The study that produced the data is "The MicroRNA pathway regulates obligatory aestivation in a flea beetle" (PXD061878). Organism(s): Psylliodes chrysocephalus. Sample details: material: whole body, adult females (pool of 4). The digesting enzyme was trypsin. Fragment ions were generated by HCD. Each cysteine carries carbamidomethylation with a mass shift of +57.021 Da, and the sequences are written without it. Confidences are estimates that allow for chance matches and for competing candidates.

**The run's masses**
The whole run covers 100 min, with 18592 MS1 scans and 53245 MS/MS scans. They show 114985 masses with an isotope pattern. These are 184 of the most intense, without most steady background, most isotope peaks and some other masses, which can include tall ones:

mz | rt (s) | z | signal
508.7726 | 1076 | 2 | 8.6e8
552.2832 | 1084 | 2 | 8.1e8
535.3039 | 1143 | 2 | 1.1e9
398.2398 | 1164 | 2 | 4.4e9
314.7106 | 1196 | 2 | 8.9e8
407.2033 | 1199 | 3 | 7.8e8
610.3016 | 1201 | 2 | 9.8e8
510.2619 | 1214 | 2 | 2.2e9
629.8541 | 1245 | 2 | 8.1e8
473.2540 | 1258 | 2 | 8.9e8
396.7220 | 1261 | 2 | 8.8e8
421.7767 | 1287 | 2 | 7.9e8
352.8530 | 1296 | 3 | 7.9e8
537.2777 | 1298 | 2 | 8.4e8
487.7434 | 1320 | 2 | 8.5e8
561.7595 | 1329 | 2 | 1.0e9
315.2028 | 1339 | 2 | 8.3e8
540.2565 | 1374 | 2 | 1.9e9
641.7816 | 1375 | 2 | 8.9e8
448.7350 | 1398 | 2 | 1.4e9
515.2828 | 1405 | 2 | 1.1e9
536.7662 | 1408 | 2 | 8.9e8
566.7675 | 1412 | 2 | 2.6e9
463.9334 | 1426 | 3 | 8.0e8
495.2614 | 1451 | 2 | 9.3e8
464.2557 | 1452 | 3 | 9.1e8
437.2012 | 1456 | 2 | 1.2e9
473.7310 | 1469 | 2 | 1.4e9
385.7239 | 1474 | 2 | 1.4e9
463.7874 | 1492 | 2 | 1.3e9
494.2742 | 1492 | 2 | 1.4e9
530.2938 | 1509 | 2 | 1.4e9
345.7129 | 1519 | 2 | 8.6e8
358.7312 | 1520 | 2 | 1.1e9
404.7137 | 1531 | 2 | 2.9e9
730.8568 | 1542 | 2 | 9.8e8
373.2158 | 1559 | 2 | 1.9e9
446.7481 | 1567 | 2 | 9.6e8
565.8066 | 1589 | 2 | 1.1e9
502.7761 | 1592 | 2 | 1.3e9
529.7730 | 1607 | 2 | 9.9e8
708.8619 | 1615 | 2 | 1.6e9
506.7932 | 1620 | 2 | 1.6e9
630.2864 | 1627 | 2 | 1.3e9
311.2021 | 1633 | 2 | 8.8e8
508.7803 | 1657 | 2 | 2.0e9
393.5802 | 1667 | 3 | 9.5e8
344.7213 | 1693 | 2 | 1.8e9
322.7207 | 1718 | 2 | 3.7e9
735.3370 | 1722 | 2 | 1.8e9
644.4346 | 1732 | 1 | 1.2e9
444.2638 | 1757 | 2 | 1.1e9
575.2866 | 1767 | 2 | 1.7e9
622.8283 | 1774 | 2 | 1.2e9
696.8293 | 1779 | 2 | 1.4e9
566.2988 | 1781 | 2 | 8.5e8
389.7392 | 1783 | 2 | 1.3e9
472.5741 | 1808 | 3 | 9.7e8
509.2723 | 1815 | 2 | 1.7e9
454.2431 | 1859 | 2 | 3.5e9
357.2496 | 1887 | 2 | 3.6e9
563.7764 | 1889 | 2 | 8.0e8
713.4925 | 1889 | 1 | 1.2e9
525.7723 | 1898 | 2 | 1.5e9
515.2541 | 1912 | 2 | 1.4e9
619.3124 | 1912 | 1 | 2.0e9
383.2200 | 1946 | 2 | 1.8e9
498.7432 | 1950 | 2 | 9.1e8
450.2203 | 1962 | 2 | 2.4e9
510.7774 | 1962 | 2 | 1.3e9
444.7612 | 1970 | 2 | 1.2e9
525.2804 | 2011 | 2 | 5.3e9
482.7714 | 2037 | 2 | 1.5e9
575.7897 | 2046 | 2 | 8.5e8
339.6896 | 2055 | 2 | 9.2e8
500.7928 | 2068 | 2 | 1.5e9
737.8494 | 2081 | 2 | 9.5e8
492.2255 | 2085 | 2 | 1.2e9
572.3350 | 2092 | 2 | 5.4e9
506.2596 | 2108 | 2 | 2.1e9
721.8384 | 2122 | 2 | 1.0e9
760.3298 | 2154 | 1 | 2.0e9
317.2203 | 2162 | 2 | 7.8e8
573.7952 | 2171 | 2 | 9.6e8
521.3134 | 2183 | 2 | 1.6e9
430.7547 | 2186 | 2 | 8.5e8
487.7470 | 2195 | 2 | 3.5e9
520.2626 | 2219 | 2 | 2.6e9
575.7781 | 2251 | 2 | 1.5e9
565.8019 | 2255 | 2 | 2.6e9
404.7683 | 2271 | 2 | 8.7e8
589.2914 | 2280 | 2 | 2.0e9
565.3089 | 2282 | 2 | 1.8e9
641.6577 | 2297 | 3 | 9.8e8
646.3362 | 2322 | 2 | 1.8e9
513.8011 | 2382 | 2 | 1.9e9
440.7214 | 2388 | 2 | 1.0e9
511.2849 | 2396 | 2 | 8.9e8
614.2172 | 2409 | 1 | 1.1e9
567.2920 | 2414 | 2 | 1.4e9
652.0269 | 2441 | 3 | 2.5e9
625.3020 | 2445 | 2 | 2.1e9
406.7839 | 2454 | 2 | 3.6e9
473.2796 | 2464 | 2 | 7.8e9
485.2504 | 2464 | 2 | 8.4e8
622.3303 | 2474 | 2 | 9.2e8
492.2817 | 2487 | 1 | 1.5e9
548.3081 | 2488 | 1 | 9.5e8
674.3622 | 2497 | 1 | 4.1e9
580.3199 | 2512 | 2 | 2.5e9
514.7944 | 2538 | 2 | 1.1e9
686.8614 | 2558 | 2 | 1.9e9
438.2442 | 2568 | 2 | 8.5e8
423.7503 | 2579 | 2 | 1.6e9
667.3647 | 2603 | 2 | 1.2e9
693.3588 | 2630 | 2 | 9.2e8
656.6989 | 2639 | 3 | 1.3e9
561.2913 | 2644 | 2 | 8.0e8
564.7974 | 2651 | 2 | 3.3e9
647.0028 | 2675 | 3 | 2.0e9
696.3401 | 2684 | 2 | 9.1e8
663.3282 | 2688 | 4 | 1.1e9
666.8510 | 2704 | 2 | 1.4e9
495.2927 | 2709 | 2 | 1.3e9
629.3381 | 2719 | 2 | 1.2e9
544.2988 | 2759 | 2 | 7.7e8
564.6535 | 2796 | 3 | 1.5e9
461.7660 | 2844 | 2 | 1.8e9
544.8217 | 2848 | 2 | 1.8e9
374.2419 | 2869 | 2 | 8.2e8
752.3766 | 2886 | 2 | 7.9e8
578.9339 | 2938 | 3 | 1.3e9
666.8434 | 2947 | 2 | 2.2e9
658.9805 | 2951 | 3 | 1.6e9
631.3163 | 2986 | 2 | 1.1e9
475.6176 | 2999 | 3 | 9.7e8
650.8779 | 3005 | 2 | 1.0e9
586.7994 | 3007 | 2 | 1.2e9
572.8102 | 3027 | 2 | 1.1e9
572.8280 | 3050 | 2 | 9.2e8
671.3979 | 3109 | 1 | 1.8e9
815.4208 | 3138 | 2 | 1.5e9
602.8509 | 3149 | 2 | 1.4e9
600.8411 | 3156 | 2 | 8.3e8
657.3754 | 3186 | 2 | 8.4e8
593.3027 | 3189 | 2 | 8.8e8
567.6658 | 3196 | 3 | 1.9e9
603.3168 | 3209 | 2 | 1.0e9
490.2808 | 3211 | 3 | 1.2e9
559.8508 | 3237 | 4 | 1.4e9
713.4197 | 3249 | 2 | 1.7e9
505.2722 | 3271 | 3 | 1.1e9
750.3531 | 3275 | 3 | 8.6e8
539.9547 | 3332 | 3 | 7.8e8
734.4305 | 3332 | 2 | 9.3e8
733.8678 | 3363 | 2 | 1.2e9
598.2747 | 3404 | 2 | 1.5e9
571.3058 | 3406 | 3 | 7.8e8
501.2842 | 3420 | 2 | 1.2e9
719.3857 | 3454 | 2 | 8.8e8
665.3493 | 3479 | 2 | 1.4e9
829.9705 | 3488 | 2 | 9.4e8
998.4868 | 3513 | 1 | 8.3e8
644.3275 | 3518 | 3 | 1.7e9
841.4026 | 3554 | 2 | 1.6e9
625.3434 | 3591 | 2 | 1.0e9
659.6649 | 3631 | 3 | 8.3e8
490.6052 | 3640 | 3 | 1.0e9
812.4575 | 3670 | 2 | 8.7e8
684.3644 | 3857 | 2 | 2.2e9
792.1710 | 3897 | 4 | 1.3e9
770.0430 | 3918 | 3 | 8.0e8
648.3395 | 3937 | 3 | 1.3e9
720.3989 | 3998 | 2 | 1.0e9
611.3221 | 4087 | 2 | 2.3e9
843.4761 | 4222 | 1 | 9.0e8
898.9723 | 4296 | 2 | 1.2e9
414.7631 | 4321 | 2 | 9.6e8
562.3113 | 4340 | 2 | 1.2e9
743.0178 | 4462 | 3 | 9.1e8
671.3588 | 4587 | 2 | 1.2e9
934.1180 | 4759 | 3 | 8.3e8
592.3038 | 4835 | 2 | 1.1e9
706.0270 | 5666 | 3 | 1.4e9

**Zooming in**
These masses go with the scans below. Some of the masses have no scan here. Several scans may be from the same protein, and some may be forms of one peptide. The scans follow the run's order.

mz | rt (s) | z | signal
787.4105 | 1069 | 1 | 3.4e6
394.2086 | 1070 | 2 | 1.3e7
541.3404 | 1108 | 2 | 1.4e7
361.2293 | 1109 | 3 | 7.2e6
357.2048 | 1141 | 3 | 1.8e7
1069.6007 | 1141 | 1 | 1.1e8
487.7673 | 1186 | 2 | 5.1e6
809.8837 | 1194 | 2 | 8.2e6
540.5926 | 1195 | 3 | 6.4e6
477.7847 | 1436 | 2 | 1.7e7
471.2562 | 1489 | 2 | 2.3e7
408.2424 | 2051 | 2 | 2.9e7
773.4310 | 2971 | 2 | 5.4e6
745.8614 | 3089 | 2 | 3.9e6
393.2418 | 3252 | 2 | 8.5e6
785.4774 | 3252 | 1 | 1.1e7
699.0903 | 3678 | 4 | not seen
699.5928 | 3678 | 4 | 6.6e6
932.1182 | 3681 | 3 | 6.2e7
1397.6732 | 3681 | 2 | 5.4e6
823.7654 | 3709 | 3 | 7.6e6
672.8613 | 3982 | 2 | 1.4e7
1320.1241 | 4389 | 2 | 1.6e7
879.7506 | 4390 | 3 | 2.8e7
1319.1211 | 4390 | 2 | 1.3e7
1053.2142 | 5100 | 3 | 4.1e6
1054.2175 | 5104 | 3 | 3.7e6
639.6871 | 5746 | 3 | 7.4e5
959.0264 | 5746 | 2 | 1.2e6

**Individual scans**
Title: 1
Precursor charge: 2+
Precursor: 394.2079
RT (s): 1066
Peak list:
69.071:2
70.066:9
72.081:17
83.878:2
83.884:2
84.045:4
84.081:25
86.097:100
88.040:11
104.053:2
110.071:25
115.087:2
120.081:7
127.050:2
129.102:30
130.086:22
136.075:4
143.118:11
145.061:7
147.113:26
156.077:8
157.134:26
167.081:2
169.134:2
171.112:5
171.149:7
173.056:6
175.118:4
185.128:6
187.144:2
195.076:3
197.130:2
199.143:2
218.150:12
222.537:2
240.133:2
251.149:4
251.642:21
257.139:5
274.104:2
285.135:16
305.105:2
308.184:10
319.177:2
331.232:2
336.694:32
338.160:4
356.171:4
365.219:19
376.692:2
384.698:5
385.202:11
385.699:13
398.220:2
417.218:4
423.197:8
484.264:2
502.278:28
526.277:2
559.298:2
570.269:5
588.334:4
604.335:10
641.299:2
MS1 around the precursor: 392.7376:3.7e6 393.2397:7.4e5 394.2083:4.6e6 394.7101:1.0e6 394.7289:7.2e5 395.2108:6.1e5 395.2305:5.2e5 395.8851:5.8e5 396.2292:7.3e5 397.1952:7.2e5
Assigned peaks: 84.081 imm K-NH3, 86.097 imm L/I, 88.040 a1, 110.071 imm H, 120.081 imm F, 129.102 y1-H2O, 130.086 y1-NH3, 143.118 internal-GI-CO, 145.061 a2, 147.113 y1, 171.112 internal-GI, 173.056 b2, 218.150 y2, 251.149 internal-IH, 251.642 y4++, 257.139 internal-HF-CO, 285.135 internal-HF, 308.184 y5++, 336.694 y6++, 356.171 internal-HFA, 365.219 y3, 385.202 parent-H2O++, 385.699 parent-NH3++, 398.220 internal-IHF, 423.197 b4, 484.264 y4-H2O, 502.278 y4, 570.269 b5, 641.299 b6
ID: DGIHFAK
Assignment confidence: high
From: Fructose-bisphosphate aldolase (PSYICH_LOCUS3347, A0A9P0G8W3)

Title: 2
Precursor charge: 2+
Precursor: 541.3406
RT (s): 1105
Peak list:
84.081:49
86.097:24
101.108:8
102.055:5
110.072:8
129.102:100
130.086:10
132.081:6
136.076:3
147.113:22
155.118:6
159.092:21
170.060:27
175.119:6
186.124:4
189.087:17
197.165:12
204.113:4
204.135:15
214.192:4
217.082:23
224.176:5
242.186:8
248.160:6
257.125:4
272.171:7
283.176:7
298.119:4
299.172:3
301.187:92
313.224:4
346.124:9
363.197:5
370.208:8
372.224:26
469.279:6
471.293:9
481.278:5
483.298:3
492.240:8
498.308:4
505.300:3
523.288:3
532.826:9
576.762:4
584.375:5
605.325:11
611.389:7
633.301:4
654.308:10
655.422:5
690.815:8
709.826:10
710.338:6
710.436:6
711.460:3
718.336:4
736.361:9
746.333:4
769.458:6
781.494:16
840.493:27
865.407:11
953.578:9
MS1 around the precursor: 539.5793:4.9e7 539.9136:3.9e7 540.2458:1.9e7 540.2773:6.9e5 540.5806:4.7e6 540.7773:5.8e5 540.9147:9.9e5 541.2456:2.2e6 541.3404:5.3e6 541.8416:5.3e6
Assigned peaks: 84.081 imm K-NH3, 86.097 imm L/I, 101.108 a1, 129.102 y1-H2O, 130.086 y1-NH3, 147.113 y1, 186.124 y2-H2O, 204.135 y2, 214.192 a2, 224.176 b2-H2O, 242.186 b2, 257.125 internal-ANA, 283.176 y3-H2O, 299.172 internal-IAN, 301.187 y3, 313.224 b3, 370.208 internal-IANA, 372.224 y4, 471.293 y5, 481.278 b5-NH3, 498.308 b5, 532.826 parent-NH3++, 584.375 y6, 611.389 b6, 769.458 y8, 781.494 b8, 840.493 y9, 953.578 y10
ID: KIANAIVAPGK
Assignment confidence: high
From: Fructose-bisphosphate aldolase (PSYICH_LOCUS3347, A0A9P0G8W3)

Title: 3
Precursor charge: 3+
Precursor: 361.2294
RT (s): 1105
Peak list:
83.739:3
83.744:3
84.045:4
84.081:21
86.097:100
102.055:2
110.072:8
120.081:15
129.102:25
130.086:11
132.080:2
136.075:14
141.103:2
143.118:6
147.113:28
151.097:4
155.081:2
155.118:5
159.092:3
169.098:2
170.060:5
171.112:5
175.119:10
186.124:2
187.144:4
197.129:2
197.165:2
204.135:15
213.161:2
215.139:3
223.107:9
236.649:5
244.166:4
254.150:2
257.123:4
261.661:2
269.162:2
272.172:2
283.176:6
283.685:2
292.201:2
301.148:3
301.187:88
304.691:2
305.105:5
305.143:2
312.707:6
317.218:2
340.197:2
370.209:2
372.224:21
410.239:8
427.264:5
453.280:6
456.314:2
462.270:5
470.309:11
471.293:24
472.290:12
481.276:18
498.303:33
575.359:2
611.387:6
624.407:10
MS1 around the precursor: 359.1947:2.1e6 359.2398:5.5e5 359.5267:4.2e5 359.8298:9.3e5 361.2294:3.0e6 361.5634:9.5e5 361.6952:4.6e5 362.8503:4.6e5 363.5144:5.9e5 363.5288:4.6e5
The same neutral mass as scan 2, at another charge and at about the same time. Shared peaks include scan 2's b5, b6, y1, y2, y3, y4 and y5.
Assigned peaks: 84.081 imm K-NH3, 86.097 imm L/I, 129.102 y1-H2O, 130.086 y1-NH3, 141.103 internal-AP-CO, 143.118 internal-VA-CO, 147.113 y1, 151.097 y3++, 155.081 internal-PG, 169.098 internal-AP, 171.112 internal-VA, 186.124 y2-H2O, 204.135 y2, 213.161 internal-IV, 257.123 internal-ANA, 283.176 y3-H2O, 301.187 y3, 370.209 internal-IANA, 372.224 y4, 410.239 b4-NH3, 427.264 b4, 470.309 a5, 471.293 y5, 481.276 b5-NH3, 498.303 b5, 611.387 b6
ID: KIANAIVAPGK
Assignment confidence: high
From: Fructose-bisphosphate aldolase (PSYICH_LOCUS3347, A0A9P0G8W3)

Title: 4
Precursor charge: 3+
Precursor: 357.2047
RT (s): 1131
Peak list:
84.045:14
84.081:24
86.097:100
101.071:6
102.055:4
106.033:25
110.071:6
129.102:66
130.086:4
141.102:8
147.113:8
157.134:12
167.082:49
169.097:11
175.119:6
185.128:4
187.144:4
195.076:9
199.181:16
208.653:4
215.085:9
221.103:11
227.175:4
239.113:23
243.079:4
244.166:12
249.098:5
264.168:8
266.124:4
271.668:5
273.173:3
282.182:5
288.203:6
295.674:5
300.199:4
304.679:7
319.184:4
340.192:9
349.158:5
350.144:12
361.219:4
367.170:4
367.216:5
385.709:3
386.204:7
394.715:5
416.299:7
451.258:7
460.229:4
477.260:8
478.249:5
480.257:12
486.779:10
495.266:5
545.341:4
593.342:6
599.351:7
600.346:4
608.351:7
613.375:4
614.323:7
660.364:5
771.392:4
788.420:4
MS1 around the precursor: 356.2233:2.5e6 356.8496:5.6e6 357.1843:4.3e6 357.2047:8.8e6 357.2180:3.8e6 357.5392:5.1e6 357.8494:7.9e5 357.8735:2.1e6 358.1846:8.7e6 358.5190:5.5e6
Assigned peaks: 84.045 imm E-H2O, 84.081 imm K-NH3, 86.097 imm L/I, 101.071 imm Q, 102.055 imm E, 129.102 y1-H2O, 130.086 y1-NH3, 141.102 a2, 147.113 y1, 169.097 b2, 208.653 y3++, 264.168 b3-H2O, 273.173 y4++, 282.182 b3, 385.709 y6-H2O++, 386.204 y6-NH3++, 394.715 y6++, 416.299 y3, 451.258 y7++, 486.779 y8++, 545.341 y4, 660.364 y5, 771.392 y6-NH3, 788.420 y6
ID: PALQDELRK
Assignment confidence: high
From: Fructose-bisphosphate aldolase (PSYICH_LOCUS3347, A0A9P0G8W3)

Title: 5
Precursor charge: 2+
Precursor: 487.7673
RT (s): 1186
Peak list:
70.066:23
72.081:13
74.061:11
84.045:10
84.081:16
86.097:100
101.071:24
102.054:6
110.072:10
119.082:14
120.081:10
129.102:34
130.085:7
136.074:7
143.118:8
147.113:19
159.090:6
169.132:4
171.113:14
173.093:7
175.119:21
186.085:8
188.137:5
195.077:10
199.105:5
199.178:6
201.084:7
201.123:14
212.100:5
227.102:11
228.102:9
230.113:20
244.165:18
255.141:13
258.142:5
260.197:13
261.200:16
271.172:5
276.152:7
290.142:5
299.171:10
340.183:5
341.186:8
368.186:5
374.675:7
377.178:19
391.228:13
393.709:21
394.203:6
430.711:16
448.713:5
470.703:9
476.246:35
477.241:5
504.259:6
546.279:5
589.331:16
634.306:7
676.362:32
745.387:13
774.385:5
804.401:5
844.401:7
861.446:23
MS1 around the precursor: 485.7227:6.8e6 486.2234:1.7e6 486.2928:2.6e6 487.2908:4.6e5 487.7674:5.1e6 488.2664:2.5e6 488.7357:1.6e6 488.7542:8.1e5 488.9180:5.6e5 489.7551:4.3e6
Assigned peaks: 72.081 imm V, 84.045 imm Q-NH3, 86.097 imm L/I, 101.071 imm Q, 143.118 a2, 171.113 b2, 175.119 y1, 186.085 internal-GQ, 201.123 internal-SI, 230.113 y4-NH3++, 290.142 y2, 299.171 b3, 377.178 y3, 393.709 y7-H2O++, 394.203 y7-NH3++, 476.246 y4, 589.331 y5, 676.362 y6, 861.446 y8
ID: IGQSIVSDR
Assignment confidence: high
From: ABC transporter domain-containing protein (PSYICH_LOCUS3900, A0A9P0CNL7)

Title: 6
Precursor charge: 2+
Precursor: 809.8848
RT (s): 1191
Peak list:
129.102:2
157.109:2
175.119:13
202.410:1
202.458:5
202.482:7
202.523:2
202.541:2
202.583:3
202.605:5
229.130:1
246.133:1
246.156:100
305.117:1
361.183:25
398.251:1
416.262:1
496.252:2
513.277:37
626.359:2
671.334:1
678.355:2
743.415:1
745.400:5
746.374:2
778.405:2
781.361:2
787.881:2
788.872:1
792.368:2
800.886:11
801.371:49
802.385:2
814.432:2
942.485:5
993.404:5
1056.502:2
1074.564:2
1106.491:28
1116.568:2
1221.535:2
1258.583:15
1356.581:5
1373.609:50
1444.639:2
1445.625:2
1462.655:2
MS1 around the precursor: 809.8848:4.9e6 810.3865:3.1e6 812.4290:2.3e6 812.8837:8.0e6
Assigned peaks: 157.109 y1-H2O, 175.119 y1, 229.130 y2-NH3, 246.156 y2, 361.183 y3, 398.251 b3, 496.252 b4-NH3, 513.277 b4, 626.359 b5, 800.886 parent-H2O++, 801.371 parent-NH3++, 814.432 b7, 942.485 b8, 993.404 y9, 1106.491 y10, 1258.583 b11, 1356.581 b12-NH3, 1373.609 b12, 1444.639 b13, 1445.625 y13-NH3, 1462.655 y13
ID: RLQDIGMQNSDDAR
Assignment confidence: high
From: Fructose-bisphosphate aldolase (PSYICH_LOCUS3347, A0A9P0G8W3)

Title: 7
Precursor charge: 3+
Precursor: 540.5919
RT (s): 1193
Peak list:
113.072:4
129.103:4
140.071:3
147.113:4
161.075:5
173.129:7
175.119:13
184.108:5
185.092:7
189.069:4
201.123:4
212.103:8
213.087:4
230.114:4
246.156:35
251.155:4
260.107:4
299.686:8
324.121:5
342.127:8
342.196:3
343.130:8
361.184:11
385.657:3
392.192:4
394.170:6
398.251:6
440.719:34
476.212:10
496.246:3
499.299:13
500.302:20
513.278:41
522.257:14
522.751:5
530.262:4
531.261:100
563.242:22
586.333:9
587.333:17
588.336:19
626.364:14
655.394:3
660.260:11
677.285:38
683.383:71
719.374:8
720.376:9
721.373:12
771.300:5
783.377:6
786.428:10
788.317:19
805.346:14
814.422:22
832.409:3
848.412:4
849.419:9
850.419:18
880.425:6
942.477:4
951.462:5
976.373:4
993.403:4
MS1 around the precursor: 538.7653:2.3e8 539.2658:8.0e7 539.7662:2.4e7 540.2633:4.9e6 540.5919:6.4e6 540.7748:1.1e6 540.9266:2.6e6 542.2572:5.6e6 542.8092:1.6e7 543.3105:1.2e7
Assigned peaks: 161.075 internal-GM-CO, 175.119 y1, 189.069 internal-GM, 246.156 y2, 260.107 internal-MQ, 342.196 b6++, 361.184 y3, 394.170 y7-H2O++, 398.251 b3, 476.212 y4, 496.246 b4-NH3, 513.278 b4, 563.242 y5, 626.364 b5, 660.260 y6-NH3, 677.285 y6, 683.383 b6, 786.428 a7, 788.317 y7-NH3, 805.346 y7, 814.422 b7, 942.477 b8, 976.373 y9-NH3, 993.403 y9
ID: RLQDIGMQNSDDAR at M+1
Assignment confidence: high
From: Fructose-bisphosphate aldolase (PSYICH_LOCUS3347, A0A9P0G8W3)

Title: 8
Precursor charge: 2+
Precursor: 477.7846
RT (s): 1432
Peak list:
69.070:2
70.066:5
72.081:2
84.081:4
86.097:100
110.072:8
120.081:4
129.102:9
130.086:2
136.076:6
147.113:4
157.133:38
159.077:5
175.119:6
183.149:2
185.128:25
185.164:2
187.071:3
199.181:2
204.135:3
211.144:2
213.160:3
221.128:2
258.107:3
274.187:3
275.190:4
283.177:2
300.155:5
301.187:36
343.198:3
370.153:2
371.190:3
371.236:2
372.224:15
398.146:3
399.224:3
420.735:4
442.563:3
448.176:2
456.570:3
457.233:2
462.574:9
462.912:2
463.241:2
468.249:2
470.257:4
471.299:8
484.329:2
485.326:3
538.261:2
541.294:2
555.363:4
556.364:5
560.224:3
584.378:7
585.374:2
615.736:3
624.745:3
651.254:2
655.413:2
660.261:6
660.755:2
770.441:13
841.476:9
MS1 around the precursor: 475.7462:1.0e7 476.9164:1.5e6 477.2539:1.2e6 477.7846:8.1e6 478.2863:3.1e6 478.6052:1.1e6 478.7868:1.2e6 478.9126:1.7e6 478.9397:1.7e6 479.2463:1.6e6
Against scan 3, this peptide measures about 127.11 Da lighter. The peaks in common include that scan's y1, y2, y3 and y4. Shifted by that mass: scan 3's b4 to 300.155 (b3 here), b5 to 371.190 (b4 here).
Assigned peaks: 70.066 imm P, 72.081 imm V, 84.081 imm K-NH3, 86.097 imm L/I, 129.102 y1-H2O, 130.086 y1-NH3, 147.113 y1, 157.133 a2, 159.077 internal-AN(deam)-CO, 185.128 b2, 185.164 internal-IV-CO, 187.071 internal-AN(deam), 204.135 y2, 213.160 internal-IV, 258.107 internal-AN(deam)A, 283.177 y3-H2O, 300.155 b3, 301.187 y3, 343.198 a4, 371.190 b4, 372.224 y4, 399.224 internal-N(deam)AIV, 584.378 y6, 655.413 y7, 770.441 y8, 841.476 y9
ID: IAN(deam)AIVAPGK
Assignment confidence: high
From: Fructose-bisphosphate aldolase (PSYICH_LOCUS3347, A0A9P0G8W3)

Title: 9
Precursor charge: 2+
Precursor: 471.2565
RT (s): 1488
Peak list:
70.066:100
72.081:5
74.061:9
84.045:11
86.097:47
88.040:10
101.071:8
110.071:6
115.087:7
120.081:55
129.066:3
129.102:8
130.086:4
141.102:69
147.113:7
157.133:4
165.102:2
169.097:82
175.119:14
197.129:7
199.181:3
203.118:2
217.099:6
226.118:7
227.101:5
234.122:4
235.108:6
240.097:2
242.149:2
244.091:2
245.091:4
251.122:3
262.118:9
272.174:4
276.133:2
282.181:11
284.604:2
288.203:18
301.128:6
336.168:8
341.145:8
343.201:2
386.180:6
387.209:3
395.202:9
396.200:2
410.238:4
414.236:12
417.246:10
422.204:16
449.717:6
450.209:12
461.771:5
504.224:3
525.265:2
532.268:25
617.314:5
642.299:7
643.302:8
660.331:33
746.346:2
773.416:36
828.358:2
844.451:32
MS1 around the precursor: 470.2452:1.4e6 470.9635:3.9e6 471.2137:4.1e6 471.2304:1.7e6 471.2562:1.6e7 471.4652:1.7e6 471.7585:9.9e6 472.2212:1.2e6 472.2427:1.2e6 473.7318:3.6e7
Against scan 4, the neutral mass is about 128.09 Da lighter. Recurring here: scan 4's b2 and b3. Moved by the same mass, divided by the ion's charge: scan 4's y3 to 288.203 (y2 here), y4 to 417.246 (y3 here), y5 to 532.268 (y4 here), y6 to 660.331 (y5 here), y7++ to 387.209 (y6++ here).
Assigned peaks: 70.066 imm P, 84.045 imm E-H2O, 86.097 imm L/I, 88.040 imm D, 101.071 imm Q, 141.102 a2, 169.097 b2, 175.119 y1, 242.149 internal-LQ, 244.091 internal-QD, 282.181 b3, 288.203 y2, 387.209 y6++, 410.238 b4, 417.246 y3, 525.265 b5, 532.268 y4, 643.302 y5-NH3, 660.331 y5, 773.416 y6, 844.451 y7
ID: PALQDELR
Assignment confidence: high
From: Fructose-bisphosphate aldolase (PSYICH_LOCUS3347, A0A9P0G8W3)

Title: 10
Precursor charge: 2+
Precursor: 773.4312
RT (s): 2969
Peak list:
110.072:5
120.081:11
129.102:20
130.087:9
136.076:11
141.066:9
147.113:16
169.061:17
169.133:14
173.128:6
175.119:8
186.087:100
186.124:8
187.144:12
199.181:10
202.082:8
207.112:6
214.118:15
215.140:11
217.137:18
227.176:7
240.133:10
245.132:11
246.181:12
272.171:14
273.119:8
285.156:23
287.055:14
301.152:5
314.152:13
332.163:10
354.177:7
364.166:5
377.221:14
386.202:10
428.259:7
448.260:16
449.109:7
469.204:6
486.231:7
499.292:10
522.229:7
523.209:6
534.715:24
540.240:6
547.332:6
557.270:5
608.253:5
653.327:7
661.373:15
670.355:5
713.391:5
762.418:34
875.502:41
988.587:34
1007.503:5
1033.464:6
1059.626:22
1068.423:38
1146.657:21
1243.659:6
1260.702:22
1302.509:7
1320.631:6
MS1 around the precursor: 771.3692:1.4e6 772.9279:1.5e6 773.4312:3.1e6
Assigned peaks: 129.102 y1-H2O, 130.087 y1-NH3, 147.113 y1, 169.061 b2-NH3, 186.087 b2, 186.124 internal-NV-CO, 187.144 internal-LT-CO, 199.181 internal-LL-CO, 202.082 internal-NS, 214.118 internal-NV, 215.140 internal-LT, 227.176 internal-LL, 246.181 y2, 273.119 internal-NSA, 285.156 b3, 301.152 internal-VNS, 377.221 y3, 386.202 internal-NSAL, 448.260 y4, 469.204 b5-NH3, 486.231 b5, 540.240 b6-NH3, 547.332 y5, 557.270 b6, 653.327 b7-NH3, 661.373 y6, 670.355 b7, 762.418 y7, 875.502 y8, 988.587 y9, 1059.626 y10, 1146.657 y11, 1260.702 y12
ID: ANVNSALLTNVAMVK at M+1
Assignment confidence: high
From: ABC transporter domain-containing protein (PSYICH_LOCUS3900, A0A9P0CNL7)

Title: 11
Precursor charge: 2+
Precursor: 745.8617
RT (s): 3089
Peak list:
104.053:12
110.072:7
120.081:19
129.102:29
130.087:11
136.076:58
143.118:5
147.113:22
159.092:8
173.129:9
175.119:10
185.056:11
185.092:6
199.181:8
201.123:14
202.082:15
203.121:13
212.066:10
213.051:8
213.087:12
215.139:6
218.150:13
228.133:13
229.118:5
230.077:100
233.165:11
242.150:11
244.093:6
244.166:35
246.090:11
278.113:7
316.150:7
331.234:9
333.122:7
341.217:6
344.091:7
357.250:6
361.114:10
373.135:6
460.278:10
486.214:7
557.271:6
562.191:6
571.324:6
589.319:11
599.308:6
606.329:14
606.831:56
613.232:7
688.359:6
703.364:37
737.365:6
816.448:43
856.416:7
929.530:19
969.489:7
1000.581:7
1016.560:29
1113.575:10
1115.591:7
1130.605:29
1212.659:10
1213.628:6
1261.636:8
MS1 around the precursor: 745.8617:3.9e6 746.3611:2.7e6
Assigned peaks: 104.053 imm M, 129.102 y1-H2O, 130.087 y1-NH3, 147.113 y1, 201.123 y2-NH3, 202.082 a2, 212.066 b2-H2O, 213.051 b2-NH3, 218.150 y2, 228.133 internal-IN, 230.077 b2, 244.093 internal-NE, 246.090 internal-NM, 331.234 y3, 333.122 a3, 341.217 internal-LIN, 344.091 b3-NH3, 361.114 b3, 373.135 internal-NEE, 460.278 y4, 562.191 b5, 589.319 y5, 703.364 y6, 816.448 y7, 929.530 y8, 1016.560 y9, 1113.575 y10-NH3, 1130.605 y10, 1261.636 y11
ID: DNMNSLINEELAK
Assignment confidence: high
From: ABC transporter domain-containing protein (PSYICH_LOCUS3900, A0A9P0CNL7)

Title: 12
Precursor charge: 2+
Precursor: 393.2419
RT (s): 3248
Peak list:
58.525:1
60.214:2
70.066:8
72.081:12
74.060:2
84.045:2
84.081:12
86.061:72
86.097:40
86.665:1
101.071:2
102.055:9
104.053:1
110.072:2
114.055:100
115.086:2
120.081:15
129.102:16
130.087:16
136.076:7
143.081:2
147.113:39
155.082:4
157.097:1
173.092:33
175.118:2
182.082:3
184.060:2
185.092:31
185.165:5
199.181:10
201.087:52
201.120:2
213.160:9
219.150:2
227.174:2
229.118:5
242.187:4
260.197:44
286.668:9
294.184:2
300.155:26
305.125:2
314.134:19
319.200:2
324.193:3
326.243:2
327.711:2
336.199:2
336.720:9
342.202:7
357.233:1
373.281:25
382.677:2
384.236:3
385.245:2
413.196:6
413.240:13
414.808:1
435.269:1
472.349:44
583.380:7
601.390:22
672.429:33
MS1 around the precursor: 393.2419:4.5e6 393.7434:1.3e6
Assigned peaks: 72.081 imm V, 84.045 imm E-H2O, 84.081 imm K-NH3, 86.061 a1, 86.097 imm L/I, 102.055 imm E, 114.055 b1, 129.102 y1-H2O, 130.087 y1-NH3, 147.113 y1, 157.097 a2, 173.092 internal-AE-CO, 185.092 b2, 185.165 internal-VL-CO, 199.181 internal-LL-CO, 201.087 internal-AE, 213.160 internal-VL, 227.174 internal-LL, 229.118 internal-EV, 242.187 y2-H2O, 260.197 y2, 300.155 internal-AEV, 314.134 b3, 324.193 internal-EVL-H2O, 326.243 internal-VLL, 327.711 y6-H2O++, 336.720 y6++, 342.202 internal-EVL, 373.281 y3, 384.236 parent-H2O++, 413.240 internal-AEVL, 472.349 y4, 583.380 y5-H2O, 601.390 y5, 672.429 y6
ID: (ac)-AAEVLLK
Assignment confidence: high
From: ABC transporter domain-containing protein (PSYICH_LOCUS3900, A0A9P0CNL7)

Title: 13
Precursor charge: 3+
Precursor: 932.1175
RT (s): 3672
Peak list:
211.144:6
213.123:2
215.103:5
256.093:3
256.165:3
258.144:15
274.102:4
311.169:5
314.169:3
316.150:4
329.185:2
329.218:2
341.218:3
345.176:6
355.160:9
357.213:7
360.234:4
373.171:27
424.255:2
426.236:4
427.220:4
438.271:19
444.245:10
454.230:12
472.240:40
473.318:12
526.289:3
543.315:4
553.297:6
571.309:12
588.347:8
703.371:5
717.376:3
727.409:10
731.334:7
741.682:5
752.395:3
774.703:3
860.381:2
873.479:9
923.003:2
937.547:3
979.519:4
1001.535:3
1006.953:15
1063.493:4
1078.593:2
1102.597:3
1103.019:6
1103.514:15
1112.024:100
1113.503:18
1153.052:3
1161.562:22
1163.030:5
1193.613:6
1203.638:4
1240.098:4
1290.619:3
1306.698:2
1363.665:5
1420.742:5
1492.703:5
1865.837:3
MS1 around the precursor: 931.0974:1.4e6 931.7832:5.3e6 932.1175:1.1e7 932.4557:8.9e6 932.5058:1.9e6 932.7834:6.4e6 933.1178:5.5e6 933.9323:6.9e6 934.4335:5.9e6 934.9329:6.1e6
Assigned peaks: 211.144 internal-PL, 215.103 b2, 256.093 internal-DTG-H2O, 256.165 internal-GVV, 258.144 internal-TGV, 274.102 internal-DTG, 316.150 b3, 345.176 a4, 355.160 b4-H2O, 357.213 internal-TGVV, 360.234 y3, 373.171 b4, 444.245 a5, 454.230 b5-H2O, 472.240 b5, 473.318 y4, 543.315 a6, 553.297 b6-H2O, 571.309 b6, 588.347 y5, 703.371 y6, 873.479 y8, 1001.535 y9, 1006.953 y18++, 1063.493 y19++, 1103.019 y20-H2O++, 1103.514 y20-NH3++, 1112.024 y20++, 1153.052 y21-NH3++, 1161.562 y21++, 1203.638 y11, 1363.665 y12, 1492.703 y13, 1865.837 y17
ID: VDTGVVPLFGSNDECTTQGLDDLGKR at M+1
Assignment confidence: high
From: Fructose-bisphosphate aldolase (PSYICH_LOCUS3347, A0A9P0G8W3)

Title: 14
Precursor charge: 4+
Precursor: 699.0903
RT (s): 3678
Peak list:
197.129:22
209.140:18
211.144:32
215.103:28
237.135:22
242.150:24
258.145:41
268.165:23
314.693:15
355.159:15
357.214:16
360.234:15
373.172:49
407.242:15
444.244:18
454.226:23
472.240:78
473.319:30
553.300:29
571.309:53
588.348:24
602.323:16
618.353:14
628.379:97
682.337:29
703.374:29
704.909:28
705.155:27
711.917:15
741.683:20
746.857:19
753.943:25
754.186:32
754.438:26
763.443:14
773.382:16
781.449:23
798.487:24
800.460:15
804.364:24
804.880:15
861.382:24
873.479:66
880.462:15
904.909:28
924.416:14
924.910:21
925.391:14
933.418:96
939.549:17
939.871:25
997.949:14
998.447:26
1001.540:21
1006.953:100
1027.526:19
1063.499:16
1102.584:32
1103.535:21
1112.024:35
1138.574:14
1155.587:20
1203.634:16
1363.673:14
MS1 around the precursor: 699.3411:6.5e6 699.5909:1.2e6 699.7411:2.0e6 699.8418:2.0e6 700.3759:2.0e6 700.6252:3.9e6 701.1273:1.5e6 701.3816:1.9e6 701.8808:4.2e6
Assigned peaks: 197.129 internal-VP, 211.144 internal-PL, 215.103 b2, 258.145 internal-TGV, 355.159 b4-H2O, 357.214 internal-TGVV, 360.234 y3, 373.172 b4, 444.244 a5, 454.226 b5-H2O, 472.240 b5, 473.319 y4, 553.300 b6-H2O, 571.309 b6, 588.348 y5, 602.323 y11++, 682.337 y12++, 703.374 y6, 741.683 y20+++, 746.857 y13++, 781.449 b8, 804.364 y14++, 873.479 y8, 904.909 y16++, 924.416 y17-H2O++, 924.910 y17-NH3++, 933.418 y17++, 997.949 y18-H2O++, 998.447 y18-NH3++, 1001.540 y9, 1006.953 y18++, 1063.499 y19++, 1102.584 y10, 1112.024 y20++, 1203.634 y11, 1363.673 y12
ID: VDTGVVPLFGSNDECTTQGLDDLGKR
Assignment confidence: high
From: Fructose-bisphosphate aldolase (PSYICH_LOCUS3347, A0A9P0G8W3)

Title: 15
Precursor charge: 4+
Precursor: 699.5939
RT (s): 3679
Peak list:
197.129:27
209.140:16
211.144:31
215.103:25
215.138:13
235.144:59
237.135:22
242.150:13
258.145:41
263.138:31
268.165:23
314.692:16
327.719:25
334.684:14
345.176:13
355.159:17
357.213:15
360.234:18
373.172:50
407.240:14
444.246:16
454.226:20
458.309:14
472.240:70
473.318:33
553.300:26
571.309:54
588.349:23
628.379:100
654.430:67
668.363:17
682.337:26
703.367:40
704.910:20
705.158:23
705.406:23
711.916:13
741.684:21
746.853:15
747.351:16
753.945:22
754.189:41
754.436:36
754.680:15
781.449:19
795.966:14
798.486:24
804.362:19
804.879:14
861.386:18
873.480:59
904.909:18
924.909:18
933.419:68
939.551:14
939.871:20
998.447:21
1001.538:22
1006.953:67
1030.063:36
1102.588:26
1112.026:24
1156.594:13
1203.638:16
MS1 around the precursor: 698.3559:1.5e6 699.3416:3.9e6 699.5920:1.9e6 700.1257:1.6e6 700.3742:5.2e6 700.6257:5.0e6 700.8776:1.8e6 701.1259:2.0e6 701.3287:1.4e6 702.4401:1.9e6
Assigned peaks: 197.129 internal-VP, 211.144 internal-PL, 215.103 b2, 258.145 internal-TGV, 345.176 a4, 355.159 b4-H2O, 357.213 internal-TGVV, 360.234 y3, 373.172 b4, 444.246 a5, 454.226 b5-H2O, 472.240 b5, 473.318 y4, 553.300 b6-H2O, 571.309 b6, 588.349 y5, 668.363 b7, 682.337 y12++, 703.367 y6, 741.684 y20+++, 746.853 y13++, 747.351 y13++ isotope, 781.449 b8, 804.362 y14++, 861.386 y15++, 873.480 y8, 904.909 y16++, 924.909 y17-NH3++, 933.419 y17++, 998.447 y18-NH3++, 1001.538 y9, 1006.953 y18++, 1102.588 y10, 1112.026 y20++, 1203.638 y11
ID: VDTGVVPLFGSNDECTTQGLDDLGKR at M+2
Assignment confidence: high
From: Fructose-bisphosphate aldolase (PSYICH_LOCUS3347, A0A9P0G8W3)

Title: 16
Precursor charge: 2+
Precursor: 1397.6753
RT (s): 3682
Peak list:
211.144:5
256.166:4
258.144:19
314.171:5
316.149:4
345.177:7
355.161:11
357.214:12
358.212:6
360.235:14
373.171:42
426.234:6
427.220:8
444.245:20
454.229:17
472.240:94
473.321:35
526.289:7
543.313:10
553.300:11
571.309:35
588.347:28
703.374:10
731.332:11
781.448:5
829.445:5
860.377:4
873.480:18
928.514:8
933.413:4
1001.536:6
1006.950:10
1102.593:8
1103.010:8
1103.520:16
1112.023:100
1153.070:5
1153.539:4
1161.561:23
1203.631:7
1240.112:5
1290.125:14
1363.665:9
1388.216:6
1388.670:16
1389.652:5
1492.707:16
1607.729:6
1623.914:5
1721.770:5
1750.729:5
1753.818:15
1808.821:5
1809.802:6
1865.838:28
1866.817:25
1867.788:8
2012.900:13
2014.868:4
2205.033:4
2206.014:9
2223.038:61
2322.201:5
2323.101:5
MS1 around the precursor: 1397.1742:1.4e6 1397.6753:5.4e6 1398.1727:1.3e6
Assigned peaks: 211.144 internal-PL, 256.166 internal-GVV, 258.144 internal-TGV, 316.149 b3, 345.177 a4, 355.161 b4-H2O, 357.214 internal-TGVV, 358.212 internal-PLF, 360.235 y3, 373.171 b4, 444.245 a5, 454.229 b5-H2O, 472.240 b5, 473.321 y4, 543.313 a6, 553.300 b6-H2O, 571.309 b6, 588.347 y5, 703.374 y6, 781.448 b8, 873.480 y8, 928.514 b9, 933.413 y17++, 1001.536 y9, 1006.950 y18++, 1102.593 y10, 1103.010 y20-H2O++, 1103.520 y20-NH3++, 1112.023 y20++, 1161.561 y21++, 1203.631 y11, 1290.125 y24++, 1363.665 y12, 1388.670 parent-NH3++, 1492.707 y13, 1607.729 y14, 1721.770 y15, 1808.821 y16, 1865.838 y17, 2012.900 y18, 2205.033 y20-H2O, 2206.014 b21, 2223.038 y20
ID: VDTGVVPLFGSNDECTTQGLDDLGKR at M+1
Assignment confidence: high
From: Fructose-bisphosphate aldolase (PSYICH_LOCUS3347, A0A9P0G8W3)

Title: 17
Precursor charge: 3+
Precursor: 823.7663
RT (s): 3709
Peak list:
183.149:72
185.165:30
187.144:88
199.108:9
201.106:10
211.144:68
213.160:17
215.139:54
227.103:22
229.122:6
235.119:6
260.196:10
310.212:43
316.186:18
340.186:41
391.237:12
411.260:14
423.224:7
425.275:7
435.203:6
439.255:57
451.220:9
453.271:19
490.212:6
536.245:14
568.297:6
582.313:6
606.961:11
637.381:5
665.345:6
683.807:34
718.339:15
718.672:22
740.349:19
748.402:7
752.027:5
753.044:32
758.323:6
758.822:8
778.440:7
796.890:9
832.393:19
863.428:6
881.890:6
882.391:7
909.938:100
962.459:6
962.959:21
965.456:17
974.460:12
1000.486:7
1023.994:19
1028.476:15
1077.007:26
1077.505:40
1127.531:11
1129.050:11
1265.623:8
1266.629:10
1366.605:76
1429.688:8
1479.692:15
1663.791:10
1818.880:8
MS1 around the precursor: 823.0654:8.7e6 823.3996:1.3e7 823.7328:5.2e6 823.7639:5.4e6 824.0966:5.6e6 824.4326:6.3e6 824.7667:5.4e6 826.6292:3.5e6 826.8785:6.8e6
Assigned peaks: 185.165 a2, 213.160 b2, 310.212 b3, 340.186 internal-PEI, 435.203 y3, 439.255 internal-PIVE, 453.271 internal-PEIL, 536.245 y4, 683.807 y12++, 740.349 y13++, 748.402 y6, 753.044 y20+++, 796.890 y14++, 863.428 y7, 909.938 y16++, 965.456 y17-H2O++, 974.460 y17++, 1000.486 y8, 1023.994 y18++, 1366.605 y12, 1479.692 y13, 1818.880 y16
ID: IVPIVEPEILPD(-h2o)GDHDLVTCQK
Assignment confidence: low
Other candidates: IVPIVEPEILPDGD(-h2o)HDLVTCQK - low
Localization is not certain.
From: Fructose-bisphosphate aldolase (PSYICH_LOCUS3347, A0A9P0G8W3)

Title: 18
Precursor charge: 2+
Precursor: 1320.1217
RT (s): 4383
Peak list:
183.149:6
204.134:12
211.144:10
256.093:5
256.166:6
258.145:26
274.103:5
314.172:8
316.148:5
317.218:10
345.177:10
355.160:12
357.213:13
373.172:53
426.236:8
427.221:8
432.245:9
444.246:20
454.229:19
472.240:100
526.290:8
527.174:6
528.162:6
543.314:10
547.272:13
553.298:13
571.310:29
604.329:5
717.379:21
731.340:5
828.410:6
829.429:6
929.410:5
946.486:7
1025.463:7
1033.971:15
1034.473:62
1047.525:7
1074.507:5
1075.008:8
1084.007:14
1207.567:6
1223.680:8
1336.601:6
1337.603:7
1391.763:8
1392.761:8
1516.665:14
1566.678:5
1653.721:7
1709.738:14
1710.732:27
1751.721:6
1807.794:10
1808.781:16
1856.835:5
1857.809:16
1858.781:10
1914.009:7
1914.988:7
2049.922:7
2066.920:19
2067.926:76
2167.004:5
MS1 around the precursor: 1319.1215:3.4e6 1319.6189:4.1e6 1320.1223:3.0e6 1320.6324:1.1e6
Assigned peaks: 183.149 internal-PL-CO, 204.134 y2, 211.144 internal-PL, 256.093 internal-DTG-H2O, 256.166 internal-GVV, 258.145 internal-TGV, 274.103 internal-DTG, 316.148 b3, 317.218 y3, 345.177 a4, 355.160 b4-H2O, 357.213 internal-TGVV, 373.172 b4, 432.245 y4, 444.246 a5, 454.229 b5-H2O, 472.240 b5, 543.314 a6, 547.272 y5, 553.298 b6-H2O, 571.310 b6, 717.379 y7, 828.410 y8-NH3, 929.410 y17++, 946.486 y9, 1025.463 y19-H2O++, 1034.473 y19++, 1047.525 y10, 1075.008 y20-H2O++, 1084.007 y20++, 1207.567 y11, 1336.601 y12, 1337.603 y12 isotope, 1566.678 y14, 1653.721 y15, 1710.732 y16, 1857.809 y17, 2049.922 y19-H2O, 2067.926 y19, 2167.004 y20
ID: VDTGVVPLFGSN(deam)DECTTQGLDDLGK at M+1
Assignment confidence: fairly high
From: Fructose-bisphosphate aldolase (PSYICH_LOCUS3347, A0A9P0G8W3)

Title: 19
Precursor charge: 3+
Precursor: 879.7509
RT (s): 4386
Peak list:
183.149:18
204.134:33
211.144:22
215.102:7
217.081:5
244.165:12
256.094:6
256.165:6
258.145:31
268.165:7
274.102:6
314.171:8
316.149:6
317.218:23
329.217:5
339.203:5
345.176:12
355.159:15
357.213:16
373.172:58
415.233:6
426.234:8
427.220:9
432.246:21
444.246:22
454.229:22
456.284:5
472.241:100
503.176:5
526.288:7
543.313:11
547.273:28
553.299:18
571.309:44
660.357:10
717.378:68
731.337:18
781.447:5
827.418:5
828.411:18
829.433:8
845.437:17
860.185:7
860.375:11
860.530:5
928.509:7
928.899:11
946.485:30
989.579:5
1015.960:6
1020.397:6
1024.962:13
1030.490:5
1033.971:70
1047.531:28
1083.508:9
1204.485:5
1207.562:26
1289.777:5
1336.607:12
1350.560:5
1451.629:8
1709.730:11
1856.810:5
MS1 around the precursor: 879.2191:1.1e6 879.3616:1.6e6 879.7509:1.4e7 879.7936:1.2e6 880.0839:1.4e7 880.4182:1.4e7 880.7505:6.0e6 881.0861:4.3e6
Against scan 14, this peptide measures about 156.10 Da lighter. Shared peaks include scan 14's b2, b4, b5, b6 and b8. Moved by the same mass: that scan's y3 to 204.134 (y2 here), y4 to 317.218 (y3 here), y5 to 432.246 (y4 here), y6 to 547.273 (y5 here), y8 to 717.378 (y7 here).
Assigned peaks: 183.149 internal-PL-CO, 204.134 y2, 211.144 internal-PL, 215.102 b2, 217.081 internal-DT, 256.094 internal-DTG-H2O, 256.165 internal-GVV, 258.145 internal-TGV, 274.102 internal-DTG, 316.149 b3, 317.218 y3, 345.176 a4, 355.159 b4-H2O, 357.213 internal-TGVV, 373.172 b4, 415.233 internal-PLFG, 432.246 y4, 444.246 a5, 454.229 b5-H2O, 472.241 b5, 543.313 a6, 547.273 y5, 553.299 b6-H2O, 571.309 b6, 660.357 y6, 717.378 y7, 781.447 b8, 827.418 y8-H2O, 828.411 y8-NH3, 845.437 y8, 928.509 b9, 928.899 y17++, 946.485 y9, 1024.962 y19-H2O++, 1033.971 y19++, 1047.531 y10, 1083.508 y20++, 1207.562 y11, 1336.607 y12, 1451.629 y13, 1709.730 y16, 1856.810 y17
ID: VDTGVVPLFGSNDECTTQGLDDLGK
Assignment confidence: high
From: Fructose-bisphosphate aldolase (PSYICH_LOCUS3347, A0A9P0G8W3)

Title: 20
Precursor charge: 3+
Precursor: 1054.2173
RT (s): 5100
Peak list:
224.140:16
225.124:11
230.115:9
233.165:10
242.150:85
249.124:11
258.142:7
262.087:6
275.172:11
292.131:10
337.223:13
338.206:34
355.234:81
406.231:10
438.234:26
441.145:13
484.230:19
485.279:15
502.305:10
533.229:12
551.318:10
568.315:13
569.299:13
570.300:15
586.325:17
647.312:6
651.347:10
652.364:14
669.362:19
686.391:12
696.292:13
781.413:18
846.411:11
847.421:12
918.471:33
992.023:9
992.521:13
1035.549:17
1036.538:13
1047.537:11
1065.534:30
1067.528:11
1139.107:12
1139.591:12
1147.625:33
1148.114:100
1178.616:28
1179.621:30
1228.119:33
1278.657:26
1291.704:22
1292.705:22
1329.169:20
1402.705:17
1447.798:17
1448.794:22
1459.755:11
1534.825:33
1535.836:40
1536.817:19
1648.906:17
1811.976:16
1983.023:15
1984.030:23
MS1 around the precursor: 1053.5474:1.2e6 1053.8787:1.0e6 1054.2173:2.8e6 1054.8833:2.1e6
Assigned peaks: 224.140 b2-H2O, 225.124 b2-NH3, 242.150 b2, 249.124 internal-FT, 258.142 y2-NH3, 262.087 internal-TC, 275.172 y2, 292.131 internal-YQ, 337.223 b3-H2O, 338.206 b3-NH3, 355.234 b3, 438.234 y3, 485.279 b4-NH3, 502.305 b4, 551.318 y4, 586.325 b5-NH3, 652.364 y5, 686.391 b6-H2O, 781.413 y6, 846.411 b7-H2O, 847.421 b7-H2O isotope, 918.471 y7, 992.023 y17++, 992.521 y17++ isotope, 1047.537 parent-NH3+++, 1065.534 y8, 1139.107 y20-NH3++, 1147.625 y20++, 1178.616 y9, 1179.621 y9 isotope, 1291.704 y10, 1292.705 y10 isotope, 1447.798 y12, 1448.794 y12 isotope, 1534.825 y13, 1535.836 y13 isotope, 1983.023 y17, 1984.030 y17 isotope
ID: QLLFTTCPTLGDYISGVILFHETLYQK at M+3
Assignment confidence: high
From: Fructose-bisphosphate aldolase (PSYICH_LOCUS3347, A0A9P0G8W3)

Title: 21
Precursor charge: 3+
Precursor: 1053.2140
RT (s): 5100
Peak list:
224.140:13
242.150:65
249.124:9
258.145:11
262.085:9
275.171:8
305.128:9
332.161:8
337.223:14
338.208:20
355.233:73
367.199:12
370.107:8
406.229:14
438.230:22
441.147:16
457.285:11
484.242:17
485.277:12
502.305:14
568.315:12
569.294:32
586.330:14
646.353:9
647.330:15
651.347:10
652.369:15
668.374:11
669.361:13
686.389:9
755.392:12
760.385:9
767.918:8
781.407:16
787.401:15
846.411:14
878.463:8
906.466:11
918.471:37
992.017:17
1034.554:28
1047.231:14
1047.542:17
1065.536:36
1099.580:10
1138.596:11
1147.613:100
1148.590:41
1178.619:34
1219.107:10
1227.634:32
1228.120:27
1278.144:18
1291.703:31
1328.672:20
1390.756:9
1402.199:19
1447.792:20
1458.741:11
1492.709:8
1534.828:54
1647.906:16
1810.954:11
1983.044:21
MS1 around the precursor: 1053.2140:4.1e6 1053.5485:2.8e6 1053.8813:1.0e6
Assigned peaks: 224.140 b2-H2O, 242.150 b2, 249.124 internal-FT, 258.145 y2-NH3, 262.085 internal-TC, 275.171 y2, 337.223 b3-H2O, 338.208 b3-NH3, 355.233 b3, 438.230 y3, 484.242 internal-PTLGD, 485.277 b4-NH3, 502.305 b4, 586.330 b5-NH3, 646.353 y10++, 652.369 y5, 686.389 b6-H2O, 767.918 y13++, 781.407 y6, 846.411 b7-H2O, 918.471 y7, 992.017 y17++, 1047.542 parent-NH3+++, 1065.536 y8, 1138.596 y20-H2O++, 1147.613 y20++, 1178.619 y9, 1219.107 y21-NH3++, 1227.634 y21++, 1278.144 y22++, 1291.703 y10, 1328.672 y23++, 1390.756 y11, 1402.199 y24++, 1447.792 y12, 1458.741 y25++, 1492.709 b13-H2O, 1534.828 y13, 1647.906 y14, 1810.954 y15, 1983.044 y17
ID: QLLFTTCPTLGDYISGVILFHETLYQK
Assignment confidence: high
From: Fructose-bisphosphate aldolase (PSYICH_LOCUS3347, A0A9P0G8W3)

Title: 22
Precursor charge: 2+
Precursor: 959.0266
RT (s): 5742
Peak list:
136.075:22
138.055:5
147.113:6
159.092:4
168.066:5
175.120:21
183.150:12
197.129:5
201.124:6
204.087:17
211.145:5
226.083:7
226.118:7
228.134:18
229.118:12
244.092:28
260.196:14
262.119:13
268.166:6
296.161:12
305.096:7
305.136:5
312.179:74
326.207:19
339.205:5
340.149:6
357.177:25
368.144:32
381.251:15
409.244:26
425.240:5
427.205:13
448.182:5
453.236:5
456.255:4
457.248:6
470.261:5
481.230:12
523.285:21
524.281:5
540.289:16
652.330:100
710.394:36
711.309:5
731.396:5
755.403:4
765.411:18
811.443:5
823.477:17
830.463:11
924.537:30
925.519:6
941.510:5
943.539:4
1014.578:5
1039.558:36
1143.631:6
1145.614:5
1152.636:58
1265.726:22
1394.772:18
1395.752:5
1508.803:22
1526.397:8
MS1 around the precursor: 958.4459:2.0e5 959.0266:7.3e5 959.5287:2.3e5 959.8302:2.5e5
Assigned peaks: 175.120 y1, 201.124 internal-LD-CO, 226.083 internal-NE-H2O, 228.134 internal-IN, 229.118 internal-LD, 244.092 internal-NE, 268.166 a3, 296.161 b3, 312.179 y2, 357.177 internal-INE, 381.251 a4, 409.244 b4, 427.205 y3, 470.261 internal-IINE, 523.285 b5, 540.289 y4, 652.330 b6, 710.394 y6, 765.411 b7, 811.443 y14++, 823.477 y7, 924.537 y8, 1039.558 y9, 1152.636 y10, 1265.726 y11, 1394.772 y12, 1508.803 y13
ID: (pyro)-QAIINEILDTLGLLDHR
Assignment confidence: high
From: ABC transporter domain-containing protein (PSYICH_LOCUS3900, A0A9P0CNL7)

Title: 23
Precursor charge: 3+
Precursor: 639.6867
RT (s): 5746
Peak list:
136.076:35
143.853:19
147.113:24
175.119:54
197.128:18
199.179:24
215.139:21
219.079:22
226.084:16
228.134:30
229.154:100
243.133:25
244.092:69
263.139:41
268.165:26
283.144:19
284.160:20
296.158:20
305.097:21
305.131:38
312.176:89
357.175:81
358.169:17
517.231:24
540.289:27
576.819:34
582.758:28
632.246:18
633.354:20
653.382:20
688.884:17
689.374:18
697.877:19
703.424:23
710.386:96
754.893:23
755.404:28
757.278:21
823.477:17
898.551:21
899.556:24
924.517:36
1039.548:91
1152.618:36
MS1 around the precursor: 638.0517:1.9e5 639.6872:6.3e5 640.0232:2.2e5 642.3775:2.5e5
The same neutral mass as scan 22, at another charge and at about the same time. Recurring here: that scan's y1, y2, y4, y6, y7, y8, y9 and y10.
Assigned peaks: 175.119 y1, 197.128 internal-TL-H2O, 215.139 internal-TL, 228.134 internal-IN, 243.133 internal-EI, 244.092 internal-NE, 268.165 a3, 296.158 b3, 312.176 y2, 357.175 internal-INE, 540.289 y4, 576.819 y10++, 633.354 y11++, 653.382 y5, 688.884 y12-H2O++, 689.374 y12-NH3++, 697.877 y12++, 710.386 y6, 754.893 y13++, 823.477 y7, 924.517 y8, 1039.548 y9, 1152.618 y10
ID: (pyro)-QAIINEILDTLGLLDHR
Assignment confidence: high
From: ABC transporter domain-containing protein (PSYICH_LOCUS3900, A0A9P0CNL7)

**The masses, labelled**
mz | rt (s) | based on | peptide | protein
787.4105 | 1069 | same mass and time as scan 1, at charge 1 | DGIHFAK | Fructose-bisphosphate aldolase (A0A9P0G8W3)
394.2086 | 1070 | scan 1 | DGIHFAK | Fructose-bisphosphate aldolase (A0A9P0G8W3)
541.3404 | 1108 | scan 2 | KIANAIVAPGK | Fructose-bisphosphate aldolase (A0A9P0G8W3)
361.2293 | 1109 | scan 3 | KIANAIVAPGK | Fructose-bisphosphate aldolase (A0A9P0G8W3)
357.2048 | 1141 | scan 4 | PALQDELRK | Fructose-bisphosphate aldolase (A0A9P0G8W3)
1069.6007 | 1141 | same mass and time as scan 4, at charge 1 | PALQDELRK | Fructose-bisphosphate aldolase (A0A9P0G8W3)
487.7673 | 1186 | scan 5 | IGQSIVSDR | ABC transporter domain-containing protein (A0A9P0CNL7)
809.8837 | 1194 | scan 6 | RLQDIGMQNSDDAR | Fructose-bisphosphate aldolase (A0A9P0G8W3)
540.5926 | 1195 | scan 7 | RLQDIGMQNSDDAR at M+1 | Fructose-bisphosphate aldolase (A0A9P0G8W3)
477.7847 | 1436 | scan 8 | IAN(deam)AIVAPGK | Fructose-bisphosphate aldolase (A0A9P0G8W3)
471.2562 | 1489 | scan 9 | PALQDELR | Fructose-bisphosphate aldolase (A0A9P0G8W3)
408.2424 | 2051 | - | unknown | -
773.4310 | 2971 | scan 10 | ANVNSALLTNVAMVK at M+1 | ABC transporter domain-containing protein (A0A9P0CNL7)
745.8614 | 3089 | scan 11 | DNMNSLINEELAK | ABC transporter domain-containing protein (A0A9P0CNL7)
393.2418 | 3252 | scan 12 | (ac)-AAEVLLK | ABC transporter domain-containing protein (A0A9P0CNL7)
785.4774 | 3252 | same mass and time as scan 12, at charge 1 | (ac)-AAEVLLK | ABC transporter domain-containing protein (A0A9P0CNL7)
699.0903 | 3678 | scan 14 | VDTGVVPLFGSNDECTTQGLDDLGKR | Fructose-bisphosphate aldolase (A0A9P0G8W3)
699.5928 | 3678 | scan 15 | VDTGVVPLFGSNDECTTQGLDDLGKR at M+2 | Fructose-bisphosphate aldolase (A0A9P0G8W3)
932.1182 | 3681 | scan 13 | VDTGVVPLFGSNDECTTQGLDDLGKR at M+1 | Fructose-bisphosphate aldolase (A0A9P0G8W3)
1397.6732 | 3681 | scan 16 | VDTGVVPLFGSNDECTTQGLDDLGKR at M+1 | Fructose-bisphosphate aldolase (A0A9P0G8W3)
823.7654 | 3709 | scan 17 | IVPIVEPEILPD(-h2o)GDHDLVTCQK (site uncertain) | Fructose-bisphosphate aldolase (A0A9P0G8W3)
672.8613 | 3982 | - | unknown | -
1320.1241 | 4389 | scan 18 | VDTGVVPLFGSN(deam)DECTTQGLDDLGK at M+1 | Fructose-bisphosphate aldolase (A0A9P0G8W3)
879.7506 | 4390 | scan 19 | VDTGVVPLFGSNDECTTQGLDDLGK | Fructose-bisphosphate aldolase (A0A9P0G8W3)
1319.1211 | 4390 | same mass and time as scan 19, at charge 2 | VDTGVVPLFGSNDECTTQGLDDLGK | Fructose-bisphosphate aldolase (A0A9P0G8W3)
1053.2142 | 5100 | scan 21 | QLLFTTCPTLGDYISGVILFHETLYQK | Fructose-bisphosphate aldolase (A0A9P0G8W3)
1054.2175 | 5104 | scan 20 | QLLFTTCPTLGDYISGVILFHETLYQK at M+3 | Fructose-bisphosphate aldolase (A0A9P0G8W3)
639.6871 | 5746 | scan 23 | (pyro)-QAIINEILDTLGLLDHR | ABC transporter domain-containing protein (A0A9P0CNL7)
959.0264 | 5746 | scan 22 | (pyro)-QAIINEILDTLGLLDHR | ABC transporter domain-containing protein (A0A9P0CNL7)

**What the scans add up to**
- Scans 1, 2, 3, 4, 6, 7, 8, 9, 13, 14, 15, 16, 17, 18, 19, 20 and 21: 10 peptides of Fructose-bisphosphate aldolase (PSYICH_LOCUS3347, A0A9P0G8W3). These scans cover residues 10-28, 43-56, 61-87, 109-134, 141-147 and 183-204 of its 364 residues.
- Scans 5, 10, 11, 12, 22 and 23: 5 peptides of ABC transporter domain-containing protein (PSYICH_LOCUS3900, A0A9P0CNL7). These scans cover residues 2-8, 141-166, 331-343 and 374-388 of its 670 residues.